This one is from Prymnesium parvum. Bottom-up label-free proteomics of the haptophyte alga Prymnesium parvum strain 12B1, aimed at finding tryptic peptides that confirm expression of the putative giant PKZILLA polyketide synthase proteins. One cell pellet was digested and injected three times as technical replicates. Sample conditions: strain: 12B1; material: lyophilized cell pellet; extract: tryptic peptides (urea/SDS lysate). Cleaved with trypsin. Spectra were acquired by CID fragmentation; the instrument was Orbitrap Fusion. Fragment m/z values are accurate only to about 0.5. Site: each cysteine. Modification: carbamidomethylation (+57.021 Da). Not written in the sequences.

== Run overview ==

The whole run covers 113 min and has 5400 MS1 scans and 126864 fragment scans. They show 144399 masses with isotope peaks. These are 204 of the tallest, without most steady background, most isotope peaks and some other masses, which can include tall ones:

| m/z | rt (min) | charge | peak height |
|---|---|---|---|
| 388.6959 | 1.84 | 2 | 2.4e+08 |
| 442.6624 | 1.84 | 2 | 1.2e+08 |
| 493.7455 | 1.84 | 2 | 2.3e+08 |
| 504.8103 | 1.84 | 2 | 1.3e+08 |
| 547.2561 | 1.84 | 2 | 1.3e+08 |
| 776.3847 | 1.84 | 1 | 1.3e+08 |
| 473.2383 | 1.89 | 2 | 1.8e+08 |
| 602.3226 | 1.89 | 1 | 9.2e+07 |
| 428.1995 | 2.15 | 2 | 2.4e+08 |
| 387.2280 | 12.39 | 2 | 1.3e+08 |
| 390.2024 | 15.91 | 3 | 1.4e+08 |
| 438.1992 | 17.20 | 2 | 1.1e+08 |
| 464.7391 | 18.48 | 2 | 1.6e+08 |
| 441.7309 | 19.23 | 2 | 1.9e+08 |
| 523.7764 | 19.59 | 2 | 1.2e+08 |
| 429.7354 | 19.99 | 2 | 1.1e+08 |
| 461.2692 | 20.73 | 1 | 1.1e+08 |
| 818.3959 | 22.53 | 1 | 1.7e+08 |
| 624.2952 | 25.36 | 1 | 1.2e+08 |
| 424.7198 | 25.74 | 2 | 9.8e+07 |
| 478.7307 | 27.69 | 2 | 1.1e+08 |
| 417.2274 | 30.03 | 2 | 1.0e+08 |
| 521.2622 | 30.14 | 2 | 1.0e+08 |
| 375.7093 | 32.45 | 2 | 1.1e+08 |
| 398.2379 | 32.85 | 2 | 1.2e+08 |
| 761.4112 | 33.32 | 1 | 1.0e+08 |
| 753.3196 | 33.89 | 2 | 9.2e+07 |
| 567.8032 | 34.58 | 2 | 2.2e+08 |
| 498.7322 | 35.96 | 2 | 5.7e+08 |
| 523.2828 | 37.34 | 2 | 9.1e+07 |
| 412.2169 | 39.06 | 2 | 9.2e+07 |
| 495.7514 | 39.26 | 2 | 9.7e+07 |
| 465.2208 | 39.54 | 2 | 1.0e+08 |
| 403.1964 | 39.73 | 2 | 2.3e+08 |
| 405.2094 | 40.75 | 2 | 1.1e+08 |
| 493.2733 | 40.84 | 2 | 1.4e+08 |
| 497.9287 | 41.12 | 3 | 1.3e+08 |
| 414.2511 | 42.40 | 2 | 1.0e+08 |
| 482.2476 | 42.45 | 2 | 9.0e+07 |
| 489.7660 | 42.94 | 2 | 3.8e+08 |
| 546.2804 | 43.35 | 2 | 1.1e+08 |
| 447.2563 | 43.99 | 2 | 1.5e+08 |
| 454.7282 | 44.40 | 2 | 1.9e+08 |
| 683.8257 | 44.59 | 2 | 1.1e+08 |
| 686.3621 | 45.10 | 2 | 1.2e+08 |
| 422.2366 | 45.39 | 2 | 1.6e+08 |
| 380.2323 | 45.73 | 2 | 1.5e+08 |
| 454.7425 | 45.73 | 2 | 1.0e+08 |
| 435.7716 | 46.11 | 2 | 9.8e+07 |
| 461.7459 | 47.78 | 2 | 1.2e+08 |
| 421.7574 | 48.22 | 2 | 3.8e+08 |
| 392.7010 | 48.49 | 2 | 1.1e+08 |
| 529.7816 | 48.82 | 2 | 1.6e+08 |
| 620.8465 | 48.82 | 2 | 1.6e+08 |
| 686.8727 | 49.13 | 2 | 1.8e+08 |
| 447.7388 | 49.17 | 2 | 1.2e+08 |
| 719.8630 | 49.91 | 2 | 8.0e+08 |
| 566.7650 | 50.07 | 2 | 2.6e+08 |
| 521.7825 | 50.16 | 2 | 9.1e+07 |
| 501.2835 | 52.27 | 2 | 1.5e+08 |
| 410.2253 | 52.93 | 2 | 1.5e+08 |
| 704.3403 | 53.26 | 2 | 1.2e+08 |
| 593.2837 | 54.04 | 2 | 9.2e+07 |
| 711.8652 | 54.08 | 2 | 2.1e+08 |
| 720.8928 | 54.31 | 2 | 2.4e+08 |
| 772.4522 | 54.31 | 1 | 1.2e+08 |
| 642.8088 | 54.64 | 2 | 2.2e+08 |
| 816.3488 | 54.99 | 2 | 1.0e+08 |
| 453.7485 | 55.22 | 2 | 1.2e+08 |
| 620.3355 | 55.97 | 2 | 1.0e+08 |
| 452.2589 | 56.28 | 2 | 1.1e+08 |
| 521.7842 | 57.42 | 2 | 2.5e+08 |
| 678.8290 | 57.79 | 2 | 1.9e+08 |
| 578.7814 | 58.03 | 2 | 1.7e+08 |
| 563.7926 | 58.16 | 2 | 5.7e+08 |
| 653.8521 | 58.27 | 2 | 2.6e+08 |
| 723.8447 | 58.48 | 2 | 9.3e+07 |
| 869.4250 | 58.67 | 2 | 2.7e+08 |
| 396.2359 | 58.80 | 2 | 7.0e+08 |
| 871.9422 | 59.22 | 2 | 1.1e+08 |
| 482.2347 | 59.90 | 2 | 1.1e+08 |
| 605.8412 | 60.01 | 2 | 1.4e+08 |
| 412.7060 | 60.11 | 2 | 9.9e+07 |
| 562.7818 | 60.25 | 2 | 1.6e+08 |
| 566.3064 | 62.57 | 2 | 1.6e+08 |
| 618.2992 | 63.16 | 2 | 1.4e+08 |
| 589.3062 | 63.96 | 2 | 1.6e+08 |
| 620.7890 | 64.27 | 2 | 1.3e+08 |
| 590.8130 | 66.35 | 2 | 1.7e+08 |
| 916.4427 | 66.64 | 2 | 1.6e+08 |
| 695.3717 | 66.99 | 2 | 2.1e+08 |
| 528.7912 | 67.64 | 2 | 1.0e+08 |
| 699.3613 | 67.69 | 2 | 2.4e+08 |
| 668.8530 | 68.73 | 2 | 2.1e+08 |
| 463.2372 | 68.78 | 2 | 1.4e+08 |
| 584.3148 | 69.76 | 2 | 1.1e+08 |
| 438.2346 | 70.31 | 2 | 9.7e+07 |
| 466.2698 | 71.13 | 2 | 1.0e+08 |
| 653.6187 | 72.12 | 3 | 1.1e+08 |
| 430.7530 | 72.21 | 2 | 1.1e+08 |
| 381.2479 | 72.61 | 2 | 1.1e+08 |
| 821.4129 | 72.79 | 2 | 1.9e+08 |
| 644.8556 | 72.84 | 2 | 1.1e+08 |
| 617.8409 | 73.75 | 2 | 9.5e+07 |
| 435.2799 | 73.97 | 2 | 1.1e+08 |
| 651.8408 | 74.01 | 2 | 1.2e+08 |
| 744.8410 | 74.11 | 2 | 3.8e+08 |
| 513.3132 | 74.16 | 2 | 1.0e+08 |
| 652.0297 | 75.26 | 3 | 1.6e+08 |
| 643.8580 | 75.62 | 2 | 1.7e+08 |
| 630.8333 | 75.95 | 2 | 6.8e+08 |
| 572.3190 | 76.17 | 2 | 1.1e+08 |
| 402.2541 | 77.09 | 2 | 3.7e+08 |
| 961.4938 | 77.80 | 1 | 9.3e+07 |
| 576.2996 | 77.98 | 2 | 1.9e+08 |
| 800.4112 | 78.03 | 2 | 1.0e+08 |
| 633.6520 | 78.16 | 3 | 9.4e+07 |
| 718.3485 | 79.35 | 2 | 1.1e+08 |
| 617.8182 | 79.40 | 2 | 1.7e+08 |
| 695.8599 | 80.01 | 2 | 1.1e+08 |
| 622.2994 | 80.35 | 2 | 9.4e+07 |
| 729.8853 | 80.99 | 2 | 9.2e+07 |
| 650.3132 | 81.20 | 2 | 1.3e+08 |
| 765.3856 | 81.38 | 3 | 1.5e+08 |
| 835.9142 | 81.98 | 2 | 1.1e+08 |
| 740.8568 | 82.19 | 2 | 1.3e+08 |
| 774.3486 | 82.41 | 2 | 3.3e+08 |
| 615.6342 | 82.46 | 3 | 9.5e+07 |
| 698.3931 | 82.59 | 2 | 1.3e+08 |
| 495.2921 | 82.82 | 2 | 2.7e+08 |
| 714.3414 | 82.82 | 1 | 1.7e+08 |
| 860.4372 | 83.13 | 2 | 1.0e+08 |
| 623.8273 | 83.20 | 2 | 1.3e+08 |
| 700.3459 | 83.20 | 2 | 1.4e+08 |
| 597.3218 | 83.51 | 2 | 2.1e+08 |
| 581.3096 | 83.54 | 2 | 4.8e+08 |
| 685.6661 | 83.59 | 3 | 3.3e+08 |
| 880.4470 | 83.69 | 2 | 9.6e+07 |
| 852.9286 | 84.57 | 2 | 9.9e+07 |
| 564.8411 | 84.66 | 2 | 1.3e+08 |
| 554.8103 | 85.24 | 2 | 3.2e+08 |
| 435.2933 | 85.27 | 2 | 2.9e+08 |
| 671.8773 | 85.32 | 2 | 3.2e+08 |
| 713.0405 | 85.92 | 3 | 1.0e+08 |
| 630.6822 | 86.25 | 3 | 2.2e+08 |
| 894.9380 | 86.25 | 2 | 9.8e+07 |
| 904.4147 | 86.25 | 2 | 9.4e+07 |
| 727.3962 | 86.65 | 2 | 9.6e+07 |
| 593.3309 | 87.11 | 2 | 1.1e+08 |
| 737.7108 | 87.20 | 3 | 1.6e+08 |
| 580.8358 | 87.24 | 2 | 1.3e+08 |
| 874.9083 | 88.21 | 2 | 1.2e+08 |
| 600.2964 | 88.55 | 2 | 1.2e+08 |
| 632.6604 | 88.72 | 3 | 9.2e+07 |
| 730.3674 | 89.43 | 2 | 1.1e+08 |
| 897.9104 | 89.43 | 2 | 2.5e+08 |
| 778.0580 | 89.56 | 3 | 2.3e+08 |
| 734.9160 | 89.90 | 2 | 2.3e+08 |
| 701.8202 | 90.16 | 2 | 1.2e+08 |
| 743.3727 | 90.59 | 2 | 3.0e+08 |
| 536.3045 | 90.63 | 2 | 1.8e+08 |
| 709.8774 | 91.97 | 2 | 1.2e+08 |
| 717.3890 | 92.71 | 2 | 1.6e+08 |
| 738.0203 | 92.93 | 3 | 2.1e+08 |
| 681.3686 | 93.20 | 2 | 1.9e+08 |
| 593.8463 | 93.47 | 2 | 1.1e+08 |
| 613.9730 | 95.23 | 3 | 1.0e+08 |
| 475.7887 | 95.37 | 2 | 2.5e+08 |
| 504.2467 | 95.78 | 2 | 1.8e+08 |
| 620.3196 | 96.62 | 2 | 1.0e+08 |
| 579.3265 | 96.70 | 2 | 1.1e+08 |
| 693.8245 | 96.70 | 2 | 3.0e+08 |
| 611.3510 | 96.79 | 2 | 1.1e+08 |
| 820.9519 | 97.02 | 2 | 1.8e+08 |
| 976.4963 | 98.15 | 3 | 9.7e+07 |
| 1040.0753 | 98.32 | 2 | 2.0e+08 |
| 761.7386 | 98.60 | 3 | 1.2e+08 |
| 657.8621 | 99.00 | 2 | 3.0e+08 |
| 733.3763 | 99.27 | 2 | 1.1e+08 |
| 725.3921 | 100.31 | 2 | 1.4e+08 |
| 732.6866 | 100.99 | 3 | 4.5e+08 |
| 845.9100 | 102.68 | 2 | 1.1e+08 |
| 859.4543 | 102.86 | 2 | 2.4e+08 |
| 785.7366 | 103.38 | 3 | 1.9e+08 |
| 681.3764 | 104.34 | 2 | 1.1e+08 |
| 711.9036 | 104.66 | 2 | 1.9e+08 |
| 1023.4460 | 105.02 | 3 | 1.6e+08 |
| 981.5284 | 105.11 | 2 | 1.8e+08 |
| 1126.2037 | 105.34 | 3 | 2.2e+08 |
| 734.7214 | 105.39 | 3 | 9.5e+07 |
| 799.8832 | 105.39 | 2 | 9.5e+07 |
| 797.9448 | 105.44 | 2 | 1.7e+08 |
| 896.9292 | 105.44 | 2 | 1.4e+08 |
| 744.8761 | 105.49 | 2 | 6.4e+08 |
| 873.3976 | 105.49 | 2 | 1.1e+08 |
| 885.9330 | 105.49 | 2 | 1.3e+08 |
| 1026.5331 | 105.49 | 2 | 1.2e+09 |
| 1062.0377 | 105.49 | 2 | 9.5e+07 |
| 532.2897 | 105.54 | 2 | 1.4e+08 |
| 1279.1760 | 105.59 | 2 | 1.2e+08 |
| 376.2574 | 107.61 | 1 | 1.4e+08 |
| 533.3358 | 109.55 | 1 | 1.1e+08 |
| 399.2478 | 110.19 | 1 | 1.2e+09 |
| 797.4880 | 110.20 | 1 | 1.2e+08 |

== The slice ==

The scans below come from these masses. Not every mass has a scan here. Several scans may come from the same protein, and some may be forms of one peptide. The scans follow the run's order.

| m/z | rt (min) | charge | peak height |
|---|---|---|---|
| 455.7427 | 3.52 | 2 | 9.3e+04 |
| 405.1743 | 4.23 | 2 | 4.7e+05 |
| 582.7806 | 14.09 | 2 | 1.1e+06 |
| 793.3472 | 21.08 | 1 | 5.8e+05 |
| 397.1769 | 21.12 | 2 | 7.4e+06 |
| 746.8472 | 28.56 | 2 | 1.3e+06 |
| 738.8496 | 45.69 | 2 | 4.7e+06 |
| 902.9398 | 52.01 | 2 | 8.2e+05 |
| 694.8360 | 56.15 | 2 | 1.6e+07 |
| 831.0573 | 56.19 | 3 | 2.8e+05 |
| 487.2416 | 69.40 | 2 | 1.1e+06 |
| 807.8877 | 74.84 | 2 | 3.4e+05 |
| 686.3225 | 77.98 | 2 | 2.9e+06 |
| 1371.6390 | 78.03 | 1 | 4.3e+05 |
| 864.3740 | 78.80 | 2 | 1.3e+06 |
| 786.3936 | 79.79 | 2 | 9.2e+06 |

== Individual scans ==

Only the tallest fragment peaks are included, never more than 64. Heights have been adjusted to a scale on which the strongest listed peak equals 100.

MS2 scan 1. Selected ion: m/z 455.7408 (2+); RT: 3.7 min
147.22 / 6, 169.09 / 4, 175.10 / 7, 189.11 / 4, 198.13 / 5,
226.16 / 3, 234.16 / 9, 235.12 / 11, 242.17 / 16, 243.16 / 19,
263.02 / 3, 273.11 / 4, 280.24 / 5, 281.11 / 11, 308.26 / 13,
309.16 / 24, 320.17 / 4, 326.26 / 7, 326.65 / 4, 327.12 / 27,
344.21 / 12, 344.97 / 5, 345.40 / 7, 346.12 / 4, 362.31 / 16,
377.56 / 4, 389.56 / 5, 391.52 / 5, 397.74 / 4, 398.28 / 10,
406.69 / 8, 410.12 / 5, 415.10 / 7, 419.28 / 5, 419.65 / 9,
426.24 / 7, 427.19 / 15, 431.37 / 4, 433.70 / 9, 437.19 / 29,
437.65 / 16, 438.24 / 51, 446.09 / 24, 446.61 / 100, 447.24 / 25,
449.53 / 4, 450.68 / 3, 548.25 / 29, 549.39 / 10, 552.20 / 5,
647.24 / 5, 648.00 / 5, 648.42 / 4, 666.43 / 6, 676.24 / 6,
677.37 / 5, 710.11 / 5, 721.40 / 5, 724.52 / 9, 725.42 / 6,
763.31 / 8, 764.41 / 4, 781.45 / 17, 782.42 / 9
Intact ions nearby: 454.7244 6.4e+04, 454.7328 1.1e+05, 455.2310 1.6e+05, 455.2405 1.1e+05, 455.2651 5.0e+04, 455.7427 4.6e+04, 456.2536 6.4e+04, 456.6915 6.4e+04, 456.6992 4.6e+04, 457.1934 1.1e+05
Marked peaks: none
Call: not identified

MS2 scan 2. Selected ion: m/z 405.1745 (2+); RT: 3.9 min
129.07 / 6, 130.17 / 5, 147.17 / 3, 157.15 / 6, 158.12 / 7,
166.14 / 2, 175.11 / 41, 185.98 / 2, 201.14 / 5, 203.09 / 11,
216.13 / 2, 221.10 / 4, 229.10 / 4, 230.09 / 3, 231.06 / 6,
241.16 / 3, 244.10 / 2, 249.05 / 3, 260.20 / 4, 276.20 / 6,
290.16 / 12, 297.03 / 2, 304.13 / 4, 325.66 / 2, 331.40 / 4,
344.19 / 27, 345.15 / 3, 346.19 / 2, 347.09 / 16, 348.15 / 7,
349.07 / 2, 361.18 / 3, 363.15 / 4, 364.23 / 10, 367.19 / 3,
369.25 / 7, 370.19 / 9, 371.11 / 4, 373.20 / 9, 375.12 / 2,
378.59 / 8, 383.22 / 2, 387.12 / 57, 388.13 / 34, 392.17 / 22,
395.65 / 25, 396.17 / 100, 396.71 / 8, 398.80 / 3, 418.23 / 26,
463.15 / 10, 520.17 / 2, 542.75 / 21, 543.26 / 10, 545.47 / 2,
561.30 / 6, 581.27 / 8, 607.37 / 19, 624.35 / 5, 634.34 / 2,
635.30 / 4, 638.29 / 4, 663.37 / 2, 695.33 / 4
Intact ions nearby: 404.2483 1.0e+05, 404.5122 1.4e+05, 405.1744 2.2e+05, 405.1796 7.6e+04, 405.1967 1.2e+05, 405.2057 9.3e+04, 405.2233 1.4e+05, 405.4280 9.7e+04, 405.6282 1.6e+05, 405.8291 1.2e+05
Marked peaks:
y2: 290.16
y5: 607.37
b2: 203.09
b3: 260.20
b5: 520.17
b6: 635.30
y1-H2O: 157.15
y1-NH3: 158.12
y1 or a2: 175.11
precursor-H2O++: 396.17
Call: SDGM[Oxidation]IDR, probability 0.75; GGGGYAGDR, probability 0.15
Source protein: Uncharacterized protein (AB1Y20_004177, A0AB34J760), if the peptide is right

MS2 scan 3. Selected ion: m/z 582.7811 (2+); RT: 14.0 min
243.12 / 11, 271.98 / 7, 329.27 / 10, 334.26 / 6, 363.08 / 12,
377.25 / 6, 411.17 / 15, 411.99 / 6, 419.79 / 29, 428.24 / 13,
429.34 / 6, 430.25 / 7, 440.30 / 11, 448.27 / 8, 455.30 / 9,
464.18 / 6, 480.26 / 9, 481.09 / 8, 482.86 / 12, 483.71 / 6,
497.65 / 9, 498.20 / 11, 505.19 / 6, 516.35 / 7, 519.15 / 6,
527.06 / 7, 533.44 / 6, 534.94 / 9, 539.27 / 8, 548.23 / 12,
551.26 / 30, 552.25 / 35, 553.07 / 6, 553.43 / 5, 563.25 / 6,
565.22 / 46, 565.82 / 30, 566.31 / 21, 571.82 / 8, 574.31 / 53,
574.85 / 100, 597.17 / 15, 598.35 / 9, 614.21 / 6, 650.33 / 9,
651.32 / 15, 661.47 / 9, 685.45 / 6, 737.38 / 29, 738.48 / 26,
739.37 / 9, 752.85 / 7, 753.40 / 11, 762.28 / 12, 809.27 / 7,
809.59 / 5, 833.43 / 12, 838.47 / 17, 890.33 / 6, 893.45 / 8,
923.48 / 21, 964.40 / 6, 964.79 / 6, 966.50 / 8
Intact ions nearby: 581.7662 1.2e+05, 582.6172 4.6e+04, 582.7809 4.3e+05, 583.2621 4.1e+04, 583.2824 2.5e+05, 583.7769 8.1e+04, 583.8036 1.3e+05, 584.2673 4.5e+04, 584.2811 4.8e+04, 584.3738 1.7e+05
Marked peaks: none
Call: no peptide assigned

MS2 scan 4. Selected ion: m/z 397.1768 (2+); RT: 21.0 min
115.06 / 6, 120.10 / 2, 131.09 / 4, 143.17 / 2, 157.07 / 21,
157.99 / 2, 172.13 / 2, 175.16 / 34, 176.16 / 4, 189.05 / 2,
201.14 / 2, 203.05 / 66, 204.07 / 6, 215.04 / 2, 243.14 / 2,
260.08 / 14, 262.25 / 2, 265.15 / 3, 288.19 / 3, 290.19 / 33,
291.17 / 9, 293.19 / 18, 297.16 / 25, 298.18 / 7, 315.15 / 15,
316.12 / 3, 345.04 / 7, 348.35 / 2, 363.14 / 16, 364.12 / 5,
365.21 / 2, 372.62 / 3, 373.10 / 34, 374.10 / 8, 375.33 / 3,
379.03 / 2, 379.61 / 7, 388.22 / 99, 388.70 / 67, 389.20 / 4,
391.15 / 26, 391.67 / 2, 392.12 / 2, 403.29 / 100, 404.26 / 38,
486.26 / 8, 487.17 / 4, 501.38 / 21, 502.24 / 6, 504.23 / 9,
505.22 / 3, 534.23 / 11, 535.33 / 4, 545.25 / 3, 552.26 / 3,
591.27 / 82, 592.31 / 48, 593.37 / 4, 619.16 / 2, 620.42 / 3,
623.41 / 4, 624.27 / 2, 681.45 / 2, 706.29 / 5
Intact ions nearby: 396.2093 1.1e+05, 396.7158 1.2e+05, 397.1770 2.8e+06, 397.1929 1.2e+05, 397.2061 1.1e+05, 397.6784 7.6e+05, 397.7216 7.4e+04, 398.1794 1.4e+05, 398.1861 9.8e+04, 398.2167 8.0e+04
Marked peaks:
y1: 175.16
y2: 290.19
y3: 403.29
y4: 534.23
y5: 591.27
y6: 706.29
b2: 203.05
b3: 260.08
b4: 391.15
b5: 504.23
b6: 619.16
y1-H2O: 157.07
b4-H2O: 373.10
b5-H2O: 486.26
a4: 363.14
precursor-H2O++: 388.22
b4-H2O isotope: 374.10
y3 isotope: 404.26
b5 isotope: 505.22
y4 isotope: 535.33
Call: SDGMIDR, probability 0.99
Source protein: Uncharacterized protein (AB1Y20_004177, A0AB34J760)

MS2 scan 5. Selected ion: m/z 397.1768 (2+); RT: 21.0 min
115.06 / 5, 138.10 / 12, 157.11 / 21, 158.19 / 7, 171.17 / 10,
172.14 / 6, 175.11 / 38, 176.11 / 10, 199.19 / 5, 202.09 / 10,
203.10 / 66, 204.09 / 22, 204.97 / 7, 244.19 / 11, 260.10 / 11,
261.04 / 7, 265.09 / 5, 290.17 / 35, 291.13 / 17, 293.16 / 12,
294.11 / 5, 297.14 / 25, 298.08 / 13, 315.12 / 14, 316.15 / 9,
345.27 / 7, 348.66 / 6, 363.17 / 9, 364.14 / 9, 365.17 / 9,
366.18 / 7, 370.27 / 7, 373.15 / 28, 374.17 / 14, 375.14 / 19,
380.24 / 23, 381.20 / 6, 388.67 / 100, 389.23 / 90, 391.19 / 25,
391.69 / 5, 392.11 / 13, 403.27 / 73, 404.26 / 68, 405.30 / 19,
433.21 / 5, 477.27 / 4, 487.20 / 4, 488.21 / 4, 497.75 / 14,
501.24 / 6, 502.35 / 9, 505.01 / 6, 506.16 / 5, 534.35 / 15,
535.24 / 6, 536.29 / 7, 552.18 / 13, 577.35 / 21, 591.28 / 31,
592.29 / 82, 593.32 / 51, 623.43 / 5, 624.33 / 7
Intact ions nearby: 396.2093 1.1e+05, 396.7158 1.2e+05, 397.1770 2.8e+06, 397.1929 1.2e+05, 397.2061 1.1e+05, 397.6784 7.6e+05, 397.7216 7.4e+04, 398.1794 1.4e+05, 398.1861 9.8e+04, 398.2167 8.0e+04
The same precursor as scan 4 and at about the same time. Recurring here: that scan's b2, b3, b4, y2, y3, y4 and y5.
Marked peaks:
y2: 290.17
y3: 403.27
y4: 534.35
y5: 591.28
b2: 203.10
b3: 260.10
b4: 391.19
y1-H2O: 157.11
b4-H2O: 373.15
a4: 363.17
y1 or a2: 175.11
precursor-H2O++: 388.67
y4 isotope: 535.24
Call: SDGMIDR, probability 0.99
Source protein: Uncharacterized protein (AB1Y20_004177, A0AB34J760)

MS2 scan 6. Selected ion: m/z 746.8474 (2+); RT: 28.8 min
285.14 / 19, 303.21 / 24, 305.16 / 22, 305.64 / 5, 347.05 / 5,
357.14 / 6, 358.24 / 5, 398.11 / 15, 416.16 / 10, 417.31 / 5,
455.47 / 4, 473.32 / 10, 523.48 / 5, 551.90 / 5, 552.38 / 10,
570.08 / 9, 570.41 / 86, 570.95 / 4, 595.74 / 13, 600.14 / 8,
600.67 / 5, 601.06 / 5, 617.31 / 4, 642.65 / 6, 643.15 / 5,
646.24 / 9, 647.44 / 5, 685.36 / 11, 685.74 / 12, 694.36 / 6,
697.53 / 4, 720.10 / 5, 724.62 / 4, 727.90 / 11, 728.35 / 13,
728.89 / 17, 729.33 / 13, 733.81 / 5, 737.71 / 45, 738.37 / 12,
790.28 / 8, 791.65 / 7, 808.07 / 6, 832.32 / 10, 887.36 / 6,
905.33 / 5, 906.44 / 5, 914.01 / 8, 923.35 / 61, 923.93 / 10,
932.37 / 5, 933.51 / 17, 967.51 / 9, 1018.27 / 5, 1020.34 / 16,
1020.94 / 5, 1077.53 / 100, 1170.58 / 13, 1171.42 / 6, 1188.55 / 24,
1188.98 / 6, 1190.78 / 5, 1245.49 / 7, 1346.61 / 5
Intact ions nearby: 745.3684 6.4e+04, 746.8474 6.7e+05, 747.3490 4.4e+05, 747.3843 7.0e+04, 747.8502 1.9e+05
Marked peaks:
y3: 305.16
y6: 570.41
y7: 685.36
y8: 832.32
y9: 933.51
y11: 1077.53
y12: 1190.78
y12++: 595.74
y13++: 646.24
b3: 303.21
b4: 416.16
b9: 923.35
b12: 1188.55
b13: 1245.49
b14: 1346.61
y6-H2O: 552.38
b3-H2O: 285.14
b4-H2O: 398.11
b8-H2O: 790.28
b9-H2O: 905.33
b9-NH3: 906.44
b12-H2O: 1170.58
y5 or b5: 473.32
b10 or y10: 1020.34
precursor-H2O++: 737.71
Call: SNTIGSTM[Oxidation]DPPAGTK, probability 0.99
Source protein: Uncharacterized protein (AB1Y20_004177, A0AB34J760)

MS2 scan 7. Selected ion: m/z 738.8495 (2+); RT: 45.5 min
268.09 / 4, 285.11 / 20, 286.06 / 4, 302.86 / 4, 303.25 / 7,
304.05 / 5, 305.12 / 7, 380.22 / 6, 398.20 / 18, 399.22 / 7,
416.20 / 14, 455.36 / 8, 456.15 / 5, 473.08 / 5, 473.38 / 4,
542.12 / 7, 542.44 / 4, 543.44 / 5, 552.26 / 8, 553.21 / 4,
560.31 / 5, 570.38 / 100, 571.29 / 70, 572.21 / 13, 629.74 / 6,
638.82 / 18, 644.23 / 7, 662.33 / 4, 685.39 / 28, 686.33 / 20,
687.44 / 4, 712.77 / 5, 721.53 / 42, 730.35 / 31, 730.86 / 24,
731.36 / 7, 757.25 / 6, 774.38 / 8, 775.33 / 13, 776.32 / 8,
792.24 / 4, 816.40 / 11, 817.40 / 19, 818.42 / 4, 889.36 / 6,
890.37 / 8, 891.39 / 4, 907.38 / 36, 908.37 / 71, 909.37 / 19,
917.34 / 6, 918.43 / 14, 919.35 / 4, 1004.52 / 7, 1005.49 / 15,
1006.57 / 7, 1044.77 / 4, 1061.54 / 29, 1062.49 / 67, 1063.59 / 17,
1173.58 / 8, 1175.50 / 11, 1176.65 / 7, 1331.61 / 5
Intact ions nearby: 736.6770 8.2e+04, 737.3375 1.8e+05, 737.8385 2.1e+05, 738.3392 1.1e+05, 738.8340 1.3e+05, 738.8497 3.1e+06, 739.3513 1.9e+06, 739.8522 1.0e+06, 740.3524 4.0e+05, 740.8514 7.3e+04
Compared with scan 6, the neutral mass is about 16.00 Da lighter. Shared peaks include that scan's b3, b4, y3, y6 and y7. Shifted by that mass: scan 6's b9 to 907.38, y8 to 816.40, y11 to 1061.54.
Marked peaks:
y3: 305.12
y6: 570.38
y7: 685.39
y8: 816.40
y11: 1061.54
b3: 303.25
b4: 416.20
b6: 560.31
b8: 792.24
b9: 907.38
y6-H2O: 552.26
b3-H2O: 285.11
b4-H2O: 398.20
b7-NH3: 644.23
b8-H2O: 774.38
b8-NH3: 775.33
b9-H2O: 889.36
b9-NH3: 890.37
y5-H2O or b5-H2O: 455.36
b8-NH3 isotope: 776.32
b9-NH3 isotope: 891.39
Call: SNTIGSTMDPPAGTK, probability 0.99
Source protein: Uncharacterized protein (AB1Y20_004177, A0AB34J760)

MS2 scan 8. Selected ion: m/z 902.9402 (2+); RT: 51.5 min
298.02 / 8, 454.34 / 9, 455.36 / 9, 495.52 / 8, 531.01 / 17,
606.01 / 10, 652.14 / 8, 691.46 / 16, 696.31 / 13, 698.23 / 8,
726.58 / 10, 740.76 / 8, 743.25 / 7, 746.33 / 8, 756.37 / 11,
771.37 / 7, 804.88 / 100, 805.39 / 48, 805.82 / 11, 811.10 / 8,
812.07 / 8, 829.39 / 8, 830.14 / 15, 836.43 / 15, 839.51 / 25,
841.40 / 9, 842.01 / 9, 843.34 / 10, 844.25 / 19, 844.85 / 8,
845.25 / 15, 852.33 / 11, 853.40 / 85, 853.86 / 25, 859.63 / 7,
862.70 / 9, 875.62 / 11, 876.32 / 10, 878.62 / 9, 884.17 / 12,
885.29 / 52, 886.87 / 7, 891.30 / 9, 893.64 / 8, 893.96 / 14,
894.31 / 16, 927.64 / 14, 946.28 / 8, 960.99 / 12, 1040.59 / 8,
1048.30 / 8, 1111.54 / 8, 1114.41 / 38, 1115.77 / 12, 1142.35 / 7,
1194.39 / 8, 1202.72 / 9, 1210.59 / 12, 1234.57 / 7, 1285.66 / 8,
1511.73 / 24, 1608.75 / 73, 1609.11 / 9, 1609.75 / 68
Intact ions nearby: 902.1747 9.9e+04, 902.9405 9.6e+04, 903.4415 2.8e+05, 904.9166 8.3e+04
Marked peaks: none
Call: no reliable match

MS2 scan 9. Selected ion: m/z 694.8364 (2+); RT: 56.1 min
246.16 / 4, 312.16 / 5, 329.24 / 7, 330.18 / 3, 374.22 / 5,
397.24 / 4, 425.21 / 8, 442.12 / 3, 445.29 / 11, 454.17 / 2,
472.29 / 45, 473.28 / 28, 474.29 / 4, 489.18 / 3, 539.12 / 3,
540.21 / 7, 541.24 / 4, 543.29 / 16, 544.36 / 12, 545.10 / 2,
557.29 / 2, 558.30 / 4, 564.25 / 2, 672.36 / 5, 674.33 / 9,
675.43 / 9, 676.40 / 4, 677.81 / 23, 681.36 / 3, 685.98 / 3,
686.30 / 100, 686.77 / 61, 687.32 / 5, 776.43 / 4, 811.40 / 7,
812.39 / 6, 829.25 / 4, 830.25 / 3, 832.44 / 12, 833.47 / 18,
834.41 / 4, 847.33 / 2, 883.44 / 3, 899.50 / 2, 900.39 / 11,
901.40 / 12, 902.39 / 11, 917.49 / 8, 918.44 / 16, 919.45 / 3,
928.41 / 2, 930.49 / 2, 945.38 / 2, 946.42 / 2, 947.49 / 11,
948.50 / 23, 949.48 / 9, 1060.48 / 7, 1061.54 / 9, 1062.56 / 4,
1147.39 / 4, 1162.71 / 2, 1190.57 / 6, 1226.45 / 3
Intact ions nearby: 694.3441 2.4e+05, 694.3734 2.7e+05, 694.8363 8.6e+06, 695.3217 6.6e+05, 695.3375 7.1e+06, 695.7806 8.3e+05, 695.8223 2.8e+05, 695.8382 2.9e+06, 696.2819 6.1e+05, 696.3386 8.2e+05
Marked peaks:
y2: 246.16
y4: 472.29
y5: 543.29
y6: 674.33
y8: 832.44
y9: 947.49
y10: 1060.48
b3: 329.24
b4: 442.12
b5: 557.29
b9: 917.49
y9-NH3: 930.49
b3-NH3: 312.16
b4-NH3: 425.21
b5-NH3: 540.21
b9-H2O: 899.50
b9-NH3: 900.39
precursor-H2O++: 685.98
precursor-NH3++: 686.77
Call: QAEIDGTMAPEVK, probability 0.99
Source protein: Uncharacterized protein (AB1Y20_004177, A0AB34J760)

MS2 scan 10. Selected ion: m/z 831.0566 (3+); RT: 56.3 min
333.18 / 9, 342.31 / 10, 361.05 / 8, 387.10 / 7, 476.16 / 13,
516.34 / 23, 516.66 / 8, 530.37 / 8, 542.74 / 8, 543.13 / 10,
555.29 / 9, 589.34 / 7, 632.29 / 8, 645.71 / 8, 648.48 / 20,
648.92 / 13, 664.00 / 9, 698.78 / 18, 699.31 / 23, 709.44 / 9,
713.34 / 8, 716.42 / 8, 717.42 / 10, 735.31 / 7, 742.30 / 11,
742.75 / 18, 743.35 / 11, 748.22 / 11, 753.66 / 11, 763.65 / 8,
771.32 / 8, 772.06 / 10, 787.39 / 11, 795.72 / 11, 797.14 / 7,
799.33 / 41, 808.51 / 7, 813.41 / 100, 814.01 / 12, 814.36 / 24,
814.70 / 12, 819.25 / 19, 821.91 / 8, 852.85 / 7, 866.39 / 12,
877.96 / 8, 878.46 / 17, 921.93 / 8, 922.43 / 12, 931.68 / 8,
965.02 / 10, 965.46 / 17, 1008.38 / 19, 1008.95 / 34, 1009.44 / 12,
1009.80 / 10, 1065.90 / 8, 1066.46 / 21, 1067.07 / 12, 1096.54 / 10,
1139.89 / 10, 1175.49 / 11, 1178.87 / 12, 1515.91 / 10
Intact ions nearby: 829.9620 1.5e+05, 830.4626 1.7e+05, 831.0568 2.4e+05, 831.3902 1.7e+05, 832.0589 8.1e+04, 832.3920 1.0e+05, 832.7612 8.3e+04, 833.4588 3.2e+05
Marked peaks:
y11++: 543.13
y13++: 648.48
y14++: 699.31
y15++: 742.75
y16++: 799.33
y18++: 877.96
y19++: 921.93
y20++: 965.46
y21++: 1008.95
y23++: 1139.89
y24++: 1175.49
y3-H2O: 342.31
b7-H2O: 632.29
a8: 709.44
y22++ or b23++: 1066.46
Call: AAAFDSSSSALSTPNPTTSHGSGNVK, probability 0.99
Source protein: Cytosolic iron-sulfur protein assembly protein CIAO1 homolog (AB1Y20_010870, A0AB34IQX6)

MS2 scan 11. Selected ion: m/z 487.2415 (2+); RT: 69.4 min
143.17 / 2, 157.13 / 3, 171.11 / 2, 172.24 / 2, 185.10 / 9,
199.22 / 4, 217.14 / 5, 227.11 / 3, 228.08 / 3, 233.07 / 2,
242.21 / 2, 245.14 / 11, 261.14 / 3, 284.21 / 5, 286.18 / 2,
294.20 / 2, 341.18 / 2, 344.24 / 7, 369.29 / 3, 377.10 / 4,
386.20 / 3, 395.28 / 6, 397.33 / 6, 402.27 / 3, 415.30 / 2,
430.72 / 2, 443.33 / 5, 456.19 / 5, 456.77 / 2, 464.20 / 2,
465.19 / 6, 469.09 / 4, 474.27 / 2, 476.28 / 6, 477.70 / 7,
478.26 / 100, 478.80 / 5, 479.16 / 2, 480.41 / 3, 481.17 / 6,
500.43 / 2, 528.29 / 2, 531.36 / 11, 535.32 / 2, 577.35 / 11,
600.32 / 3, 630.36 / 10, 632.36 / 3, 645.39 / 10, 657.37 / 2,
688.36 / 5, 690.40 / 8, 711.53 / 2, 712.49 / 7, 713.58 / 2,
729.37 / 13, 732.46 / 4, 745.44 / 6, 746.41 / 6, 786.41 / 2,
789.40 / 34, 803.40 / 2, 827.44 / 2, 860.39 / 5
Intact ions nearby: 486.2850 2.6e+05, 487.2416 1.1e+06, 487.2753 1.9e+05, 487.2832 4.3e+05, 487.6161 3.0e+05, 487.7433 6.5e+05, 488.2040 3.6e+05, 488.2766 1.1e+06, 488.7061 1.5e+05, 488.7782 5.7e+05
Marked peaks:
y2: 294.20
y5: 688.36
y6: 789.40
y7: 860.39
b2: 185.10
b3: 286.18
b7: 827.44
a2: 157.13
precursor-H2O++: 478.26
Call: LATCSFFK, probability 0.99
Source protein: Ion transport domain-containing protein (AB1Y20_014925, A0AB34JV95)

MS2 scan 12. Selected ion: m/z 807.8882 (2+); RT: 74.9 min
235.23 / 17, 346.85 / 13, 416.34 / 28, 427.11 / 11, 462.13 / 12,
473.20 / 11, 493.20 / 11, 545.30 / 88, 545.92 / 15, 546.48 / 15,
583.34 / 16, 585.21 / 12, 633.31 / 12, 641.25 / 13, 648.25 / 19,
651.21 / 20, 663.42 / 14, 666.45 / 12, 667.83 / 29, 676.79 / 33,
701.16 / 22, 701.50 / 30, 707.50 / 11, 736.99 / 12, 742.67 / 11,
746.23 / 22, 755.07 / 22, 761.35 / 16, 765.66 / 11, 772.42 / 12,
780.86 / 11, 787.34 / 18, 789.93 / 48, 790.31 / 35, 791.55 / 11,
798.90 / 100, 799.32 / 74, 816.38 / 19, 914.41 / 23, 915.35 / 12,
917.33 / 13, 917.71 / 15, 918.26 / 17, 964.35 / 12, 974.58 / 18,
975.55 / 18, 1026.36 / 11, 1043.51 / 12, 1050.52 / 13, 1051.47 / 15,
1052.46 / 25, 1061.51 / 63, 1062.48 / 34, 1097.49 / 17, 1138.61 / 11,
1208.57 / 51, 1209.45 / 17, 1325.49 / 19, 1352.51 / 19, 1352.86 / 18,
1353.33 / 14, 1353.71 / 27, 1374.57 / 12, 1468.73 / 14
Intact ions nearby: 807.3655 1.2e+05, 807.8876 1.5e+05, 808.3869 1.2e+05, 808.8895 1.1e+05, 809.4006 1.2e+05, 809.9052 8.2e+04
Marked peaks:
y3: 416.34
y4: 545.30
y6: 701.50
y7: 816.38
y8: 917.33
y9: 974.58
y10: 1061.51
y11: 1208.57
y12++: 648.25
y13: 1352.51
y13++: 676.79
b6: 641.25
b9: 914.41
y10-H2O: 1043.51
b11-H2O: 1052.46
a2: 235.23
precursor-H2O++: 798.90
b9 isotope: 915.35
y10 isotope: 1062.48
y11 isotope: 1209.45
Call: YVGSFSGTDGVELQR, probability 0.99
Source protein: alpha-1,2-Mannosidase (AB1Y20_009041, A0AB34K0G5)

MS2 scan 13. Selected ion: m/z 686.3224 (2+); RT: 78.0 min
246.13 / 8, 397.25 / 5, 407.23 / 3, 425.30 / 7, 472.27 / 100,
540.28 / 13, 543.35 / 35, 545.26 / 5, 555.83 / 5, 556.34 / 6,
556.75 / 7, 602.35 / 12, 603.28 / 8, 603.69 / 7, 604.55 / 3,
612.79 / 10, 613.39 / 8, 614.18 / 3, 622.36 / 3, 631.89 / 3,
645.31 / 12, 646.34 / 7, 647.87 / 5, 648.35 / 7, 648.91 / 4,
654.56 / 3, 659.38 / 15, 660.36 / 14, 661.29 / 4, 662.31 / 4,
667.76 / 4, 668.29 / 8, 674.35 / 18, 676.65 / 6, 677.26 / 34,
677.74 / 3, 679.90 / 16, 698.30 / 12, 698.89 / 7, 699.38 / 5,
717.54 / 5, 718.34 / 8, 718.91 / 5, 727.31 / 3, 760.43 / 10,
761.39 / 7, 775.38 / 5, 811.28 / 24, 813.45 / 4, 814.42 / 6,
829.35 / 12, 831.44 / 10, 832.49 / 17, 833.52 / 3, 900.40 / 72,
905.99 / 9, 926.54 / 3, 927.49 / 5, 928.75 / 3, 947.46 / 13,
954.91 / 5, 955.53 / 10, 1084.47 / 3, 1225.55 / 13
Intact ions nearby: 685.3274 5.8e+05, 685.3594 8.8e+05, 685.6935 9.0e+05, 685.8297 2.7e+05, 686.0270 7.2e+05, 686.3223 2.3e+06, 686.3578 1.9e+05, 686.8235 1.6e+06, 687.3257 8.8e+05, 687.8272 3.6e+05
Against scan 9, this peptide measures about 17.03 Da lighter. Recurring here: that scan's y2, y4, y5, y6, y8 and y9. Moved by the same mass: scan 9's b4 to 425.30, b5 to 540.28, b9 to 900.40.
Marked peaks:
y2: 246.13
y4: 472.27
y5: 543.35
y6: 674.35
y7: 775.38
y8: 832.49
y9: 947.46
b4: 425.30
b5: 540.28
b7: 698.30
b8: 829.35
b9: 900.40
b12: 1225.55
y8-H2O: 814.42
b4-H2O: 407.23
b8-H2O: 811.28
a4: 397.25
precursor-H2O++: 677.26
y8 isotope: 833.52
Call: [Gln->pyro-Glu]-QAEIDGTMAPEVK, probability 0.99
Source protein: Uncharacterized protein (AB1Y20_004177, A0AB34J760)

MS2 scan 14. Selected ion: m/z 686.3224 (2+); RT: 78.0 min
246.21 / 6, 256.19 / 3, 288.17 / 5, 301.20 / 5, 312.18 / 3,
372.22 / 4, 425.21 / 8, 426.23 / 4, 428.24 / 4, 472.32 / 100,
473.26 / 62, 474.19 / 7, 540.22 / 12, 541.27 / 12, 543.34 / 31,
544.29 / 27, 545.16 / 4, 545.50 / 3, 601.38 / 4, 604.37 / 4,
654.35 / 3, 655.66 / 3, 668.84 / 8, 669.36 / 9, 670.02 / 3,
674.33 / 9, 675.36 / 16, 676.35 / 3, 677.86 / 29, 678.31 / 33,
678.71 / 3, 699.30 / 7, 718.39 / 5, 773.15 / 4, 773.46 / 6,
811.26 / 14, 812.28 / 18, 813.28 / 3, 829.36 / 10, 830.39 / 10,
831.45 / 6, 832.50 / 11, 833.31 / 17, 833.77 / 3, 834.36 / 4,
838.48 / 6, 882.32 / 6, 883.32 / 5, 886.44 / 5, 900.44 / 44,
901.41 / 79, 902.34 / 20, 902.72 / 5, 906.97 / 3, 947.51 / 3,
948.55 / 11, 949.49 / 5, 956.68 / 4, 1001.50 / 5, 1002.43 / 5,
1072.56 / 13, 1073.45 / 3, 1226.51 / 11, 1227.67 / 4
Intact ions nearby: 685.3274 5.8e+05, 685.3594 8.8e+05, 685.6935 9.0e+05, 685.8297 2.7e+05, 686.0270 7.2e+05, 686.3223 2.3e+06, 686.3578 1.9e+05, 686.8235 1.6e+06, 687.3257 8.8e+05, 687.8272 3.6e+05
The same precursor as scan 13 and at about the same time. Recurring here: that scan's b8, b9, y2, y4, y5, y6, y8 and y9.
Marked peaks:
y2: 246.21
y4: 472.32
y5: 543.34
y6: 674.33
y8: 832.50
y9: 947.51
b3: 312.18
b4: 425.21
b5: 540.22
b8: 829.36
b9: 900.44
b8-H2O: 811.26
b8-NH3: 812.28
b9-H2O: 882.32
precursor-NH3++: 678.31
b8-NH3 isotope: 813.28
Call: [Gln->pyro-Glu]-QAEIDGTMAPEVK, probability 0.99
Source protein: Uncharacterized protein (AB1Y20_004177, A0AB34J760)

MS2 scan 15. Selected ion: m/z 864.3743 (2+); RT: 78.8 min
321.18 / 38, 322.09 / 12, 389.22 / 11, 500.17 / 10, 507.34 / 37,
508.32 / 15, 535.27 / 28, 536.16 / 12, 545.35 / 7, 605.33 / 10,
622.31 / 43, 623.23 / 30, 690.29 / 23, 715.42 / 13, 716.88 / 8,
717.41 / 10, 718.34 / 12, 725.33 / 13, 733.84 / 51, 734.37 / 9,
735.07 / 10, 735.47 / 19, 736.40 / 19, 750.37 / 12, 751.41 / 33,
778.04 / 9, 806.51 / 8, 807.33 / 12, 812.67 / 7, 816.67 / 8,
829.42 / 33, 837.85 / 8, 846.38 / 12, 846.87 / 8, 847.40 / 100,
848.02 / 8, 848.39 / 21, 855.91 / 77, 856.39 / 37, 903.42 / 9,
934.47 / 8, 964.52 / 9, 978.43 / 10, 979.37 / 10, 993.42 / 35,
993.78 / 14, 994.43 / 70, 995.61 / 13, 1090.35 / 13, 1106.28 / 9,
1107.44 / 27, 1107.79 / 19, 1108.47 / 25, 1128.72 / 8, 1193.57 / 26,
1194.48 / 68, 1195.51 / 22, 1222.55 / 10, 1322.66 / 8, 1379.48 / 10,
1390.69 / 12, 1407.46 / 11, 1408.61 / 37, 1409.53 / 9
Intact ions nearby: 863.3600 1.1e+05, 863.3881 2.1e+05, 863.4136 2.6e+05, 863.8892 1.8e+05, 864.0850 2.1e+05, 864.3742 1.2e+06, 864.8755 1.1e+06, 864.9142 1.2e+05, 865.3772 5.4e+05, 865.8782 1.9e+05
Marked peaks:
y3: 321.18
y4: 507.34
y6: 750.37
y8: 993.42
y10: 1193.57
b5: 535.27
b7: 735.47
b9: 978.43
b4-H2O: 389.22
b7-H2O: 717.41
b7-NH3: 718.34
y5-NH3 or b6-NH3: 605.33
y5 or b6: 622.31
b8-H2O or y7-H2O: 846.38
b8-NH3 or y7-NH3: 847.40
y4 isotope: 508.32
b5 isotope: 536.16
Call: DFSGQSLENQDWSSK, probability 0.99
Source protein: Ion transport domain-containing protein (AB1Y20_014925, A0AB34JV95)

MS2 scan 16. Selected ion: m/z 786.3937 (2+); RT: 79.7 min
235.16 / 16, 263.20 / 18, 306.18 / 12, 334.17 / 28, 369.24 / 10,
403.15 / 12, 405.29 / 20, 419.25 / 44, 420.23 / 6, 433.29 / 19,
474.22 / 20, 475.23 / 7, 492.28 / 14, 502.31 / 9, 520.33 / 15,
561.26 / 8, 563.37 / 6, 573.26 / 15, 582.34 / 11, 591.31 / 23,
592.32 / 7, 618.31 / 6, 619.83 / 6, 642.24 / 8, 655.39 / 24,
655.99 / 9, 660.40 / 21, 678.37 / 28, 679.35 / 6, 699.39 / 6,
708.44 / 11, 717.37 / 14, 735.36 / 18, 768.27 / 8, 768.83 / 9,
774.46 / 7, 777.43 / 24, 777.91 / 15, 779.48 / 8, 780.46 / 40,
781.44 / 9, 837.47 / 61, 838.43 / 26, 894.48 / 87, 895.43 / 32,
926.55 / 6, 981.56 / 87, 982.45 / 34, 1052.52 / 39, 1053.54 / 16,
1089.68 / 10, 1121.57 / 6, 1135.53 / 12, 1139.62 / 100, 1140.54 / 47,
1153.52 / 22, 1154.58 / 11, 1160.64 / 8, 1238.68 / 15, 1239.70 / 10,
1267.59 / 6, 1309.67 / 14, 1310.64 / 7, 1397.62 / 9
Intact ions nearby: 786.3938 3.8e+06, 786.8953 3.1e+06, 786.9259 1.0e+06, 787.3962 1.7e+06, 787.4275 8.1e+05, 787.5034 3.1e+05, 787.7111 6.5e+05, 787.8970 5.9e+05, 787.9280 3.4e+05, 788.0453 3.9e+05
Marked peaks:
y3: 419.25
y4: 582.34
y6: 780.46
y7: 837.47
y8: 894.48
y9: 981.56
y10: 1052.52
y11: 1139.62
y12: 1238.68
y12++: 619.83
y13: 1309.67
y13++: 655.39
b2: 263.20
b3: 334.17
b4: 433.29
b5: 520.33
b6: 591.31
b7: 678.37
b8: 735.36
b12: 1153.52
b14: 1397.62
y11-H2O: 1121.57
b5-H2O: 502.31
b6-H2O: 573.26
b7-H2O: 660.40
b8-H2O: 717.37
b9-H2O: 774.46
b12-H2O: 1135.53
a2: 235.16
a4: 405.29
a5: 492.28
a6: 563.37
y2 or a3: 306.18
precursor-H2O++: 777.43
y3 isotope: 420.23
b6 isotope: 592.32
b7 isotope: 679.35
y6 isotope: 781.44
y7 isotope: 838.43
y8 isotope: 895.43
y9 isotope: 982.45
y10 isotope: 1053.54
y11 isotope: 1140.54
b12 isotope: 1154.58
y12 isotope: 1239.70
y13 isotope: 1310.64
Call: YVAVSASGGPTYLMR, probability 0.99
Source protein: Uncharacterized protein (AB1Y20_004177, A0AB34J760)

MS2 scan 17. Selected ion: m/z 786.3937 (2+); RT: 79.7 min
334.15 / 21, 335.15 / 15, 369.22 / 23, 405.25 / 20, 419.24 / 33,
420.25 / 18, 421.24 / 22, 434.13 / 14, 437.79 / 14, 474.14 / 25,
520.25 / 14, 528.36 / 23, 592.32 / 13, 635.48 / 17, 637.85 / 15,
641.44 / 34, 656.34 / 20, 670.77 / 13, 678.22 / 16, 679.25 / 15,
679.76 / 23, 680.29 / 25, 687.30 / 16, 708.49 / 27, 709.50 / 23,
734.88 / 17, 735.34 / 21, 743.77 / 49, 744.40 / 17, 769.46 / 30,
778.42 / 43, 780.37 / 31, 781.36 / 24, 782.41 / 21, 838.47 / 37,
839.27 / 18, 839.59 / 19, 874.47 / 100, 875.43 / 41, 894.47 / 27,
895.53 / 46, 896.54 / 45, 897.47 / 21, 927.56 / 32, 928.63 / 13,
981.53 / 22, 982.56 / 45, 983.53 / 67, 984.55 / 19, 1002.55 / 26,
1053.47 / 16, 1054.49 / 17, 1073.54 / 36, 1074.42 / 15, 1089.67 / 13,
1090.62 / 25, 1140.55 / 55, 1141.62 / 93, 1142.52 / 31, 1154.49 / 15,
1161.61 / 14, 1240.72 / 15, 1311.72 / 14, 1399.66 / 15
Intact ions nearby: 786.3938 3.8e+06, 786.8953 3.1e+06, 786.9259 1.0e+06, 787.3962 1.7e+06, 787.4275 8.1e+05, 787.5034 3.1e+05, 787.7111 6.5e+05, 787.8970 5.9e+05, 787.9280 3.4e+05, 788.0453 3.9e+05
Same precursor as scan 16 and at about the same time. Shared peaks include scan 16's b3, b5, b7, b8, y3, y6, y8 and y9.
Marked peaks:
y3: 419.24
y6: 780.37
y8: 894.47
y9: 981.53
b3: 334.15
b5: 520.25
b7: 678.22
b8: 735.34
a4: 405.25
Call: YVAVSASGGPTYLMR, probability 0.90
Source protein: Uncharacterized protein (AB1Y20_004177, A0AB34J760)

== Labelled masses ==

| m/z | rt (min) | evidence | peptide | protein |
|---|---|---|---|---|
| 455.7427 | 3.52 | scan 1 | no label | - |
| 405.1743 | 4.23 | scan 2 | SDGM[Oxidation]IDR (uncertain) | Uncharacterized protein (A0AB34J760), if the peptide is right |
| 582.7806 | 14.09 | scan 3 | no label | - |
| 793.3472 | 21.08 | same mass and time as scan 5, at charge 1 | SDGMIDR | Uncharacterized protein (A0AB34J760) |
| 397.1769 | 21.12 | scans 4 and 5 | SDGMIDR | Uncharacterized protein (A0AB34J760) |
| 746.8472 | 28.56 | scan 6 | SNTIGSTM[Oxidation]DPPAGTK | Uncharacterized protein (A0AB34J760) |
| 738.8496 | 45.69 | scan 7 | SNTIGSTMDPPAGTK | Uncharacterized protein (A0AB34J760) |
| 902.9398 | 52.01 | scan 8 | no label | - |
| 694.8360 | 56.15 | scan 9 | QAEIDGTMAPEVK | Uncharacterized protein (A0AB34J760) |
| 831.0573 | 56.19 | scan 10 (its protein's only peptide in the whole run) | AAAFDSSSSALSTPNPTTSHGSGNVK | Cytosolic iron-sulfur protein assembly protein CIAO1 homolog (A0AB34IQX6) (rests on one peptide) |
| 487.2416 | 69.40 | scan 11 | LATCSFFK | Ion transport domain-containing protein (A0AB34JV95) |
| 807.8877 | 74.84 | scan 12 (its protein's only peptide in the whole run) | YVGSFSGTDGVELQR | alpha-1,2-Mannosidase (A0AB34K0G5) (rests on one peptide) |
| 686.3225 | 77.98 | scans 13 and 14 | [Gln->pyro-Glu]-QAEIDGTMAPEVK | Uncharacterized protein (A0AB34J760) |
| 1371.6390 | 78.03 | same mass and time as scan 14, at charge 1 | [Gln->pyro-Glu]-QAEIDGTMAPEVK | Uncharacterized protein (A0AB34J760) |
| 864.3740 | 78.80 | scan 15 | DFSGQSLENQDWSSK | Ion transport domain-containing protein (A0AB34JV95) |
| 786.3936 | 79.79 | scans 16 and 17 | YVAVSASGGPTYLMR | Uncharacterized protein (A0AB34J760) |

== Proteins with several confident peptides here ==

- Scans 4, 5, 6, 7, 9, 13, 14, 16 and 17: 4 peptides of Uncharacterized protein (AB1Y20_004177, A0AB34J760). These scans cover residues 71-83, 97-111, 211-225 and 281-287 of its 313 residues. Scan 2 may belong here too.
- Scans 11 and 15: 2 peptides of Ion transport domain-containing protein (AB1Y20_014925, A0AB34JV95). These scans cover residues 50-64 and 86-93 of its 1888 residues.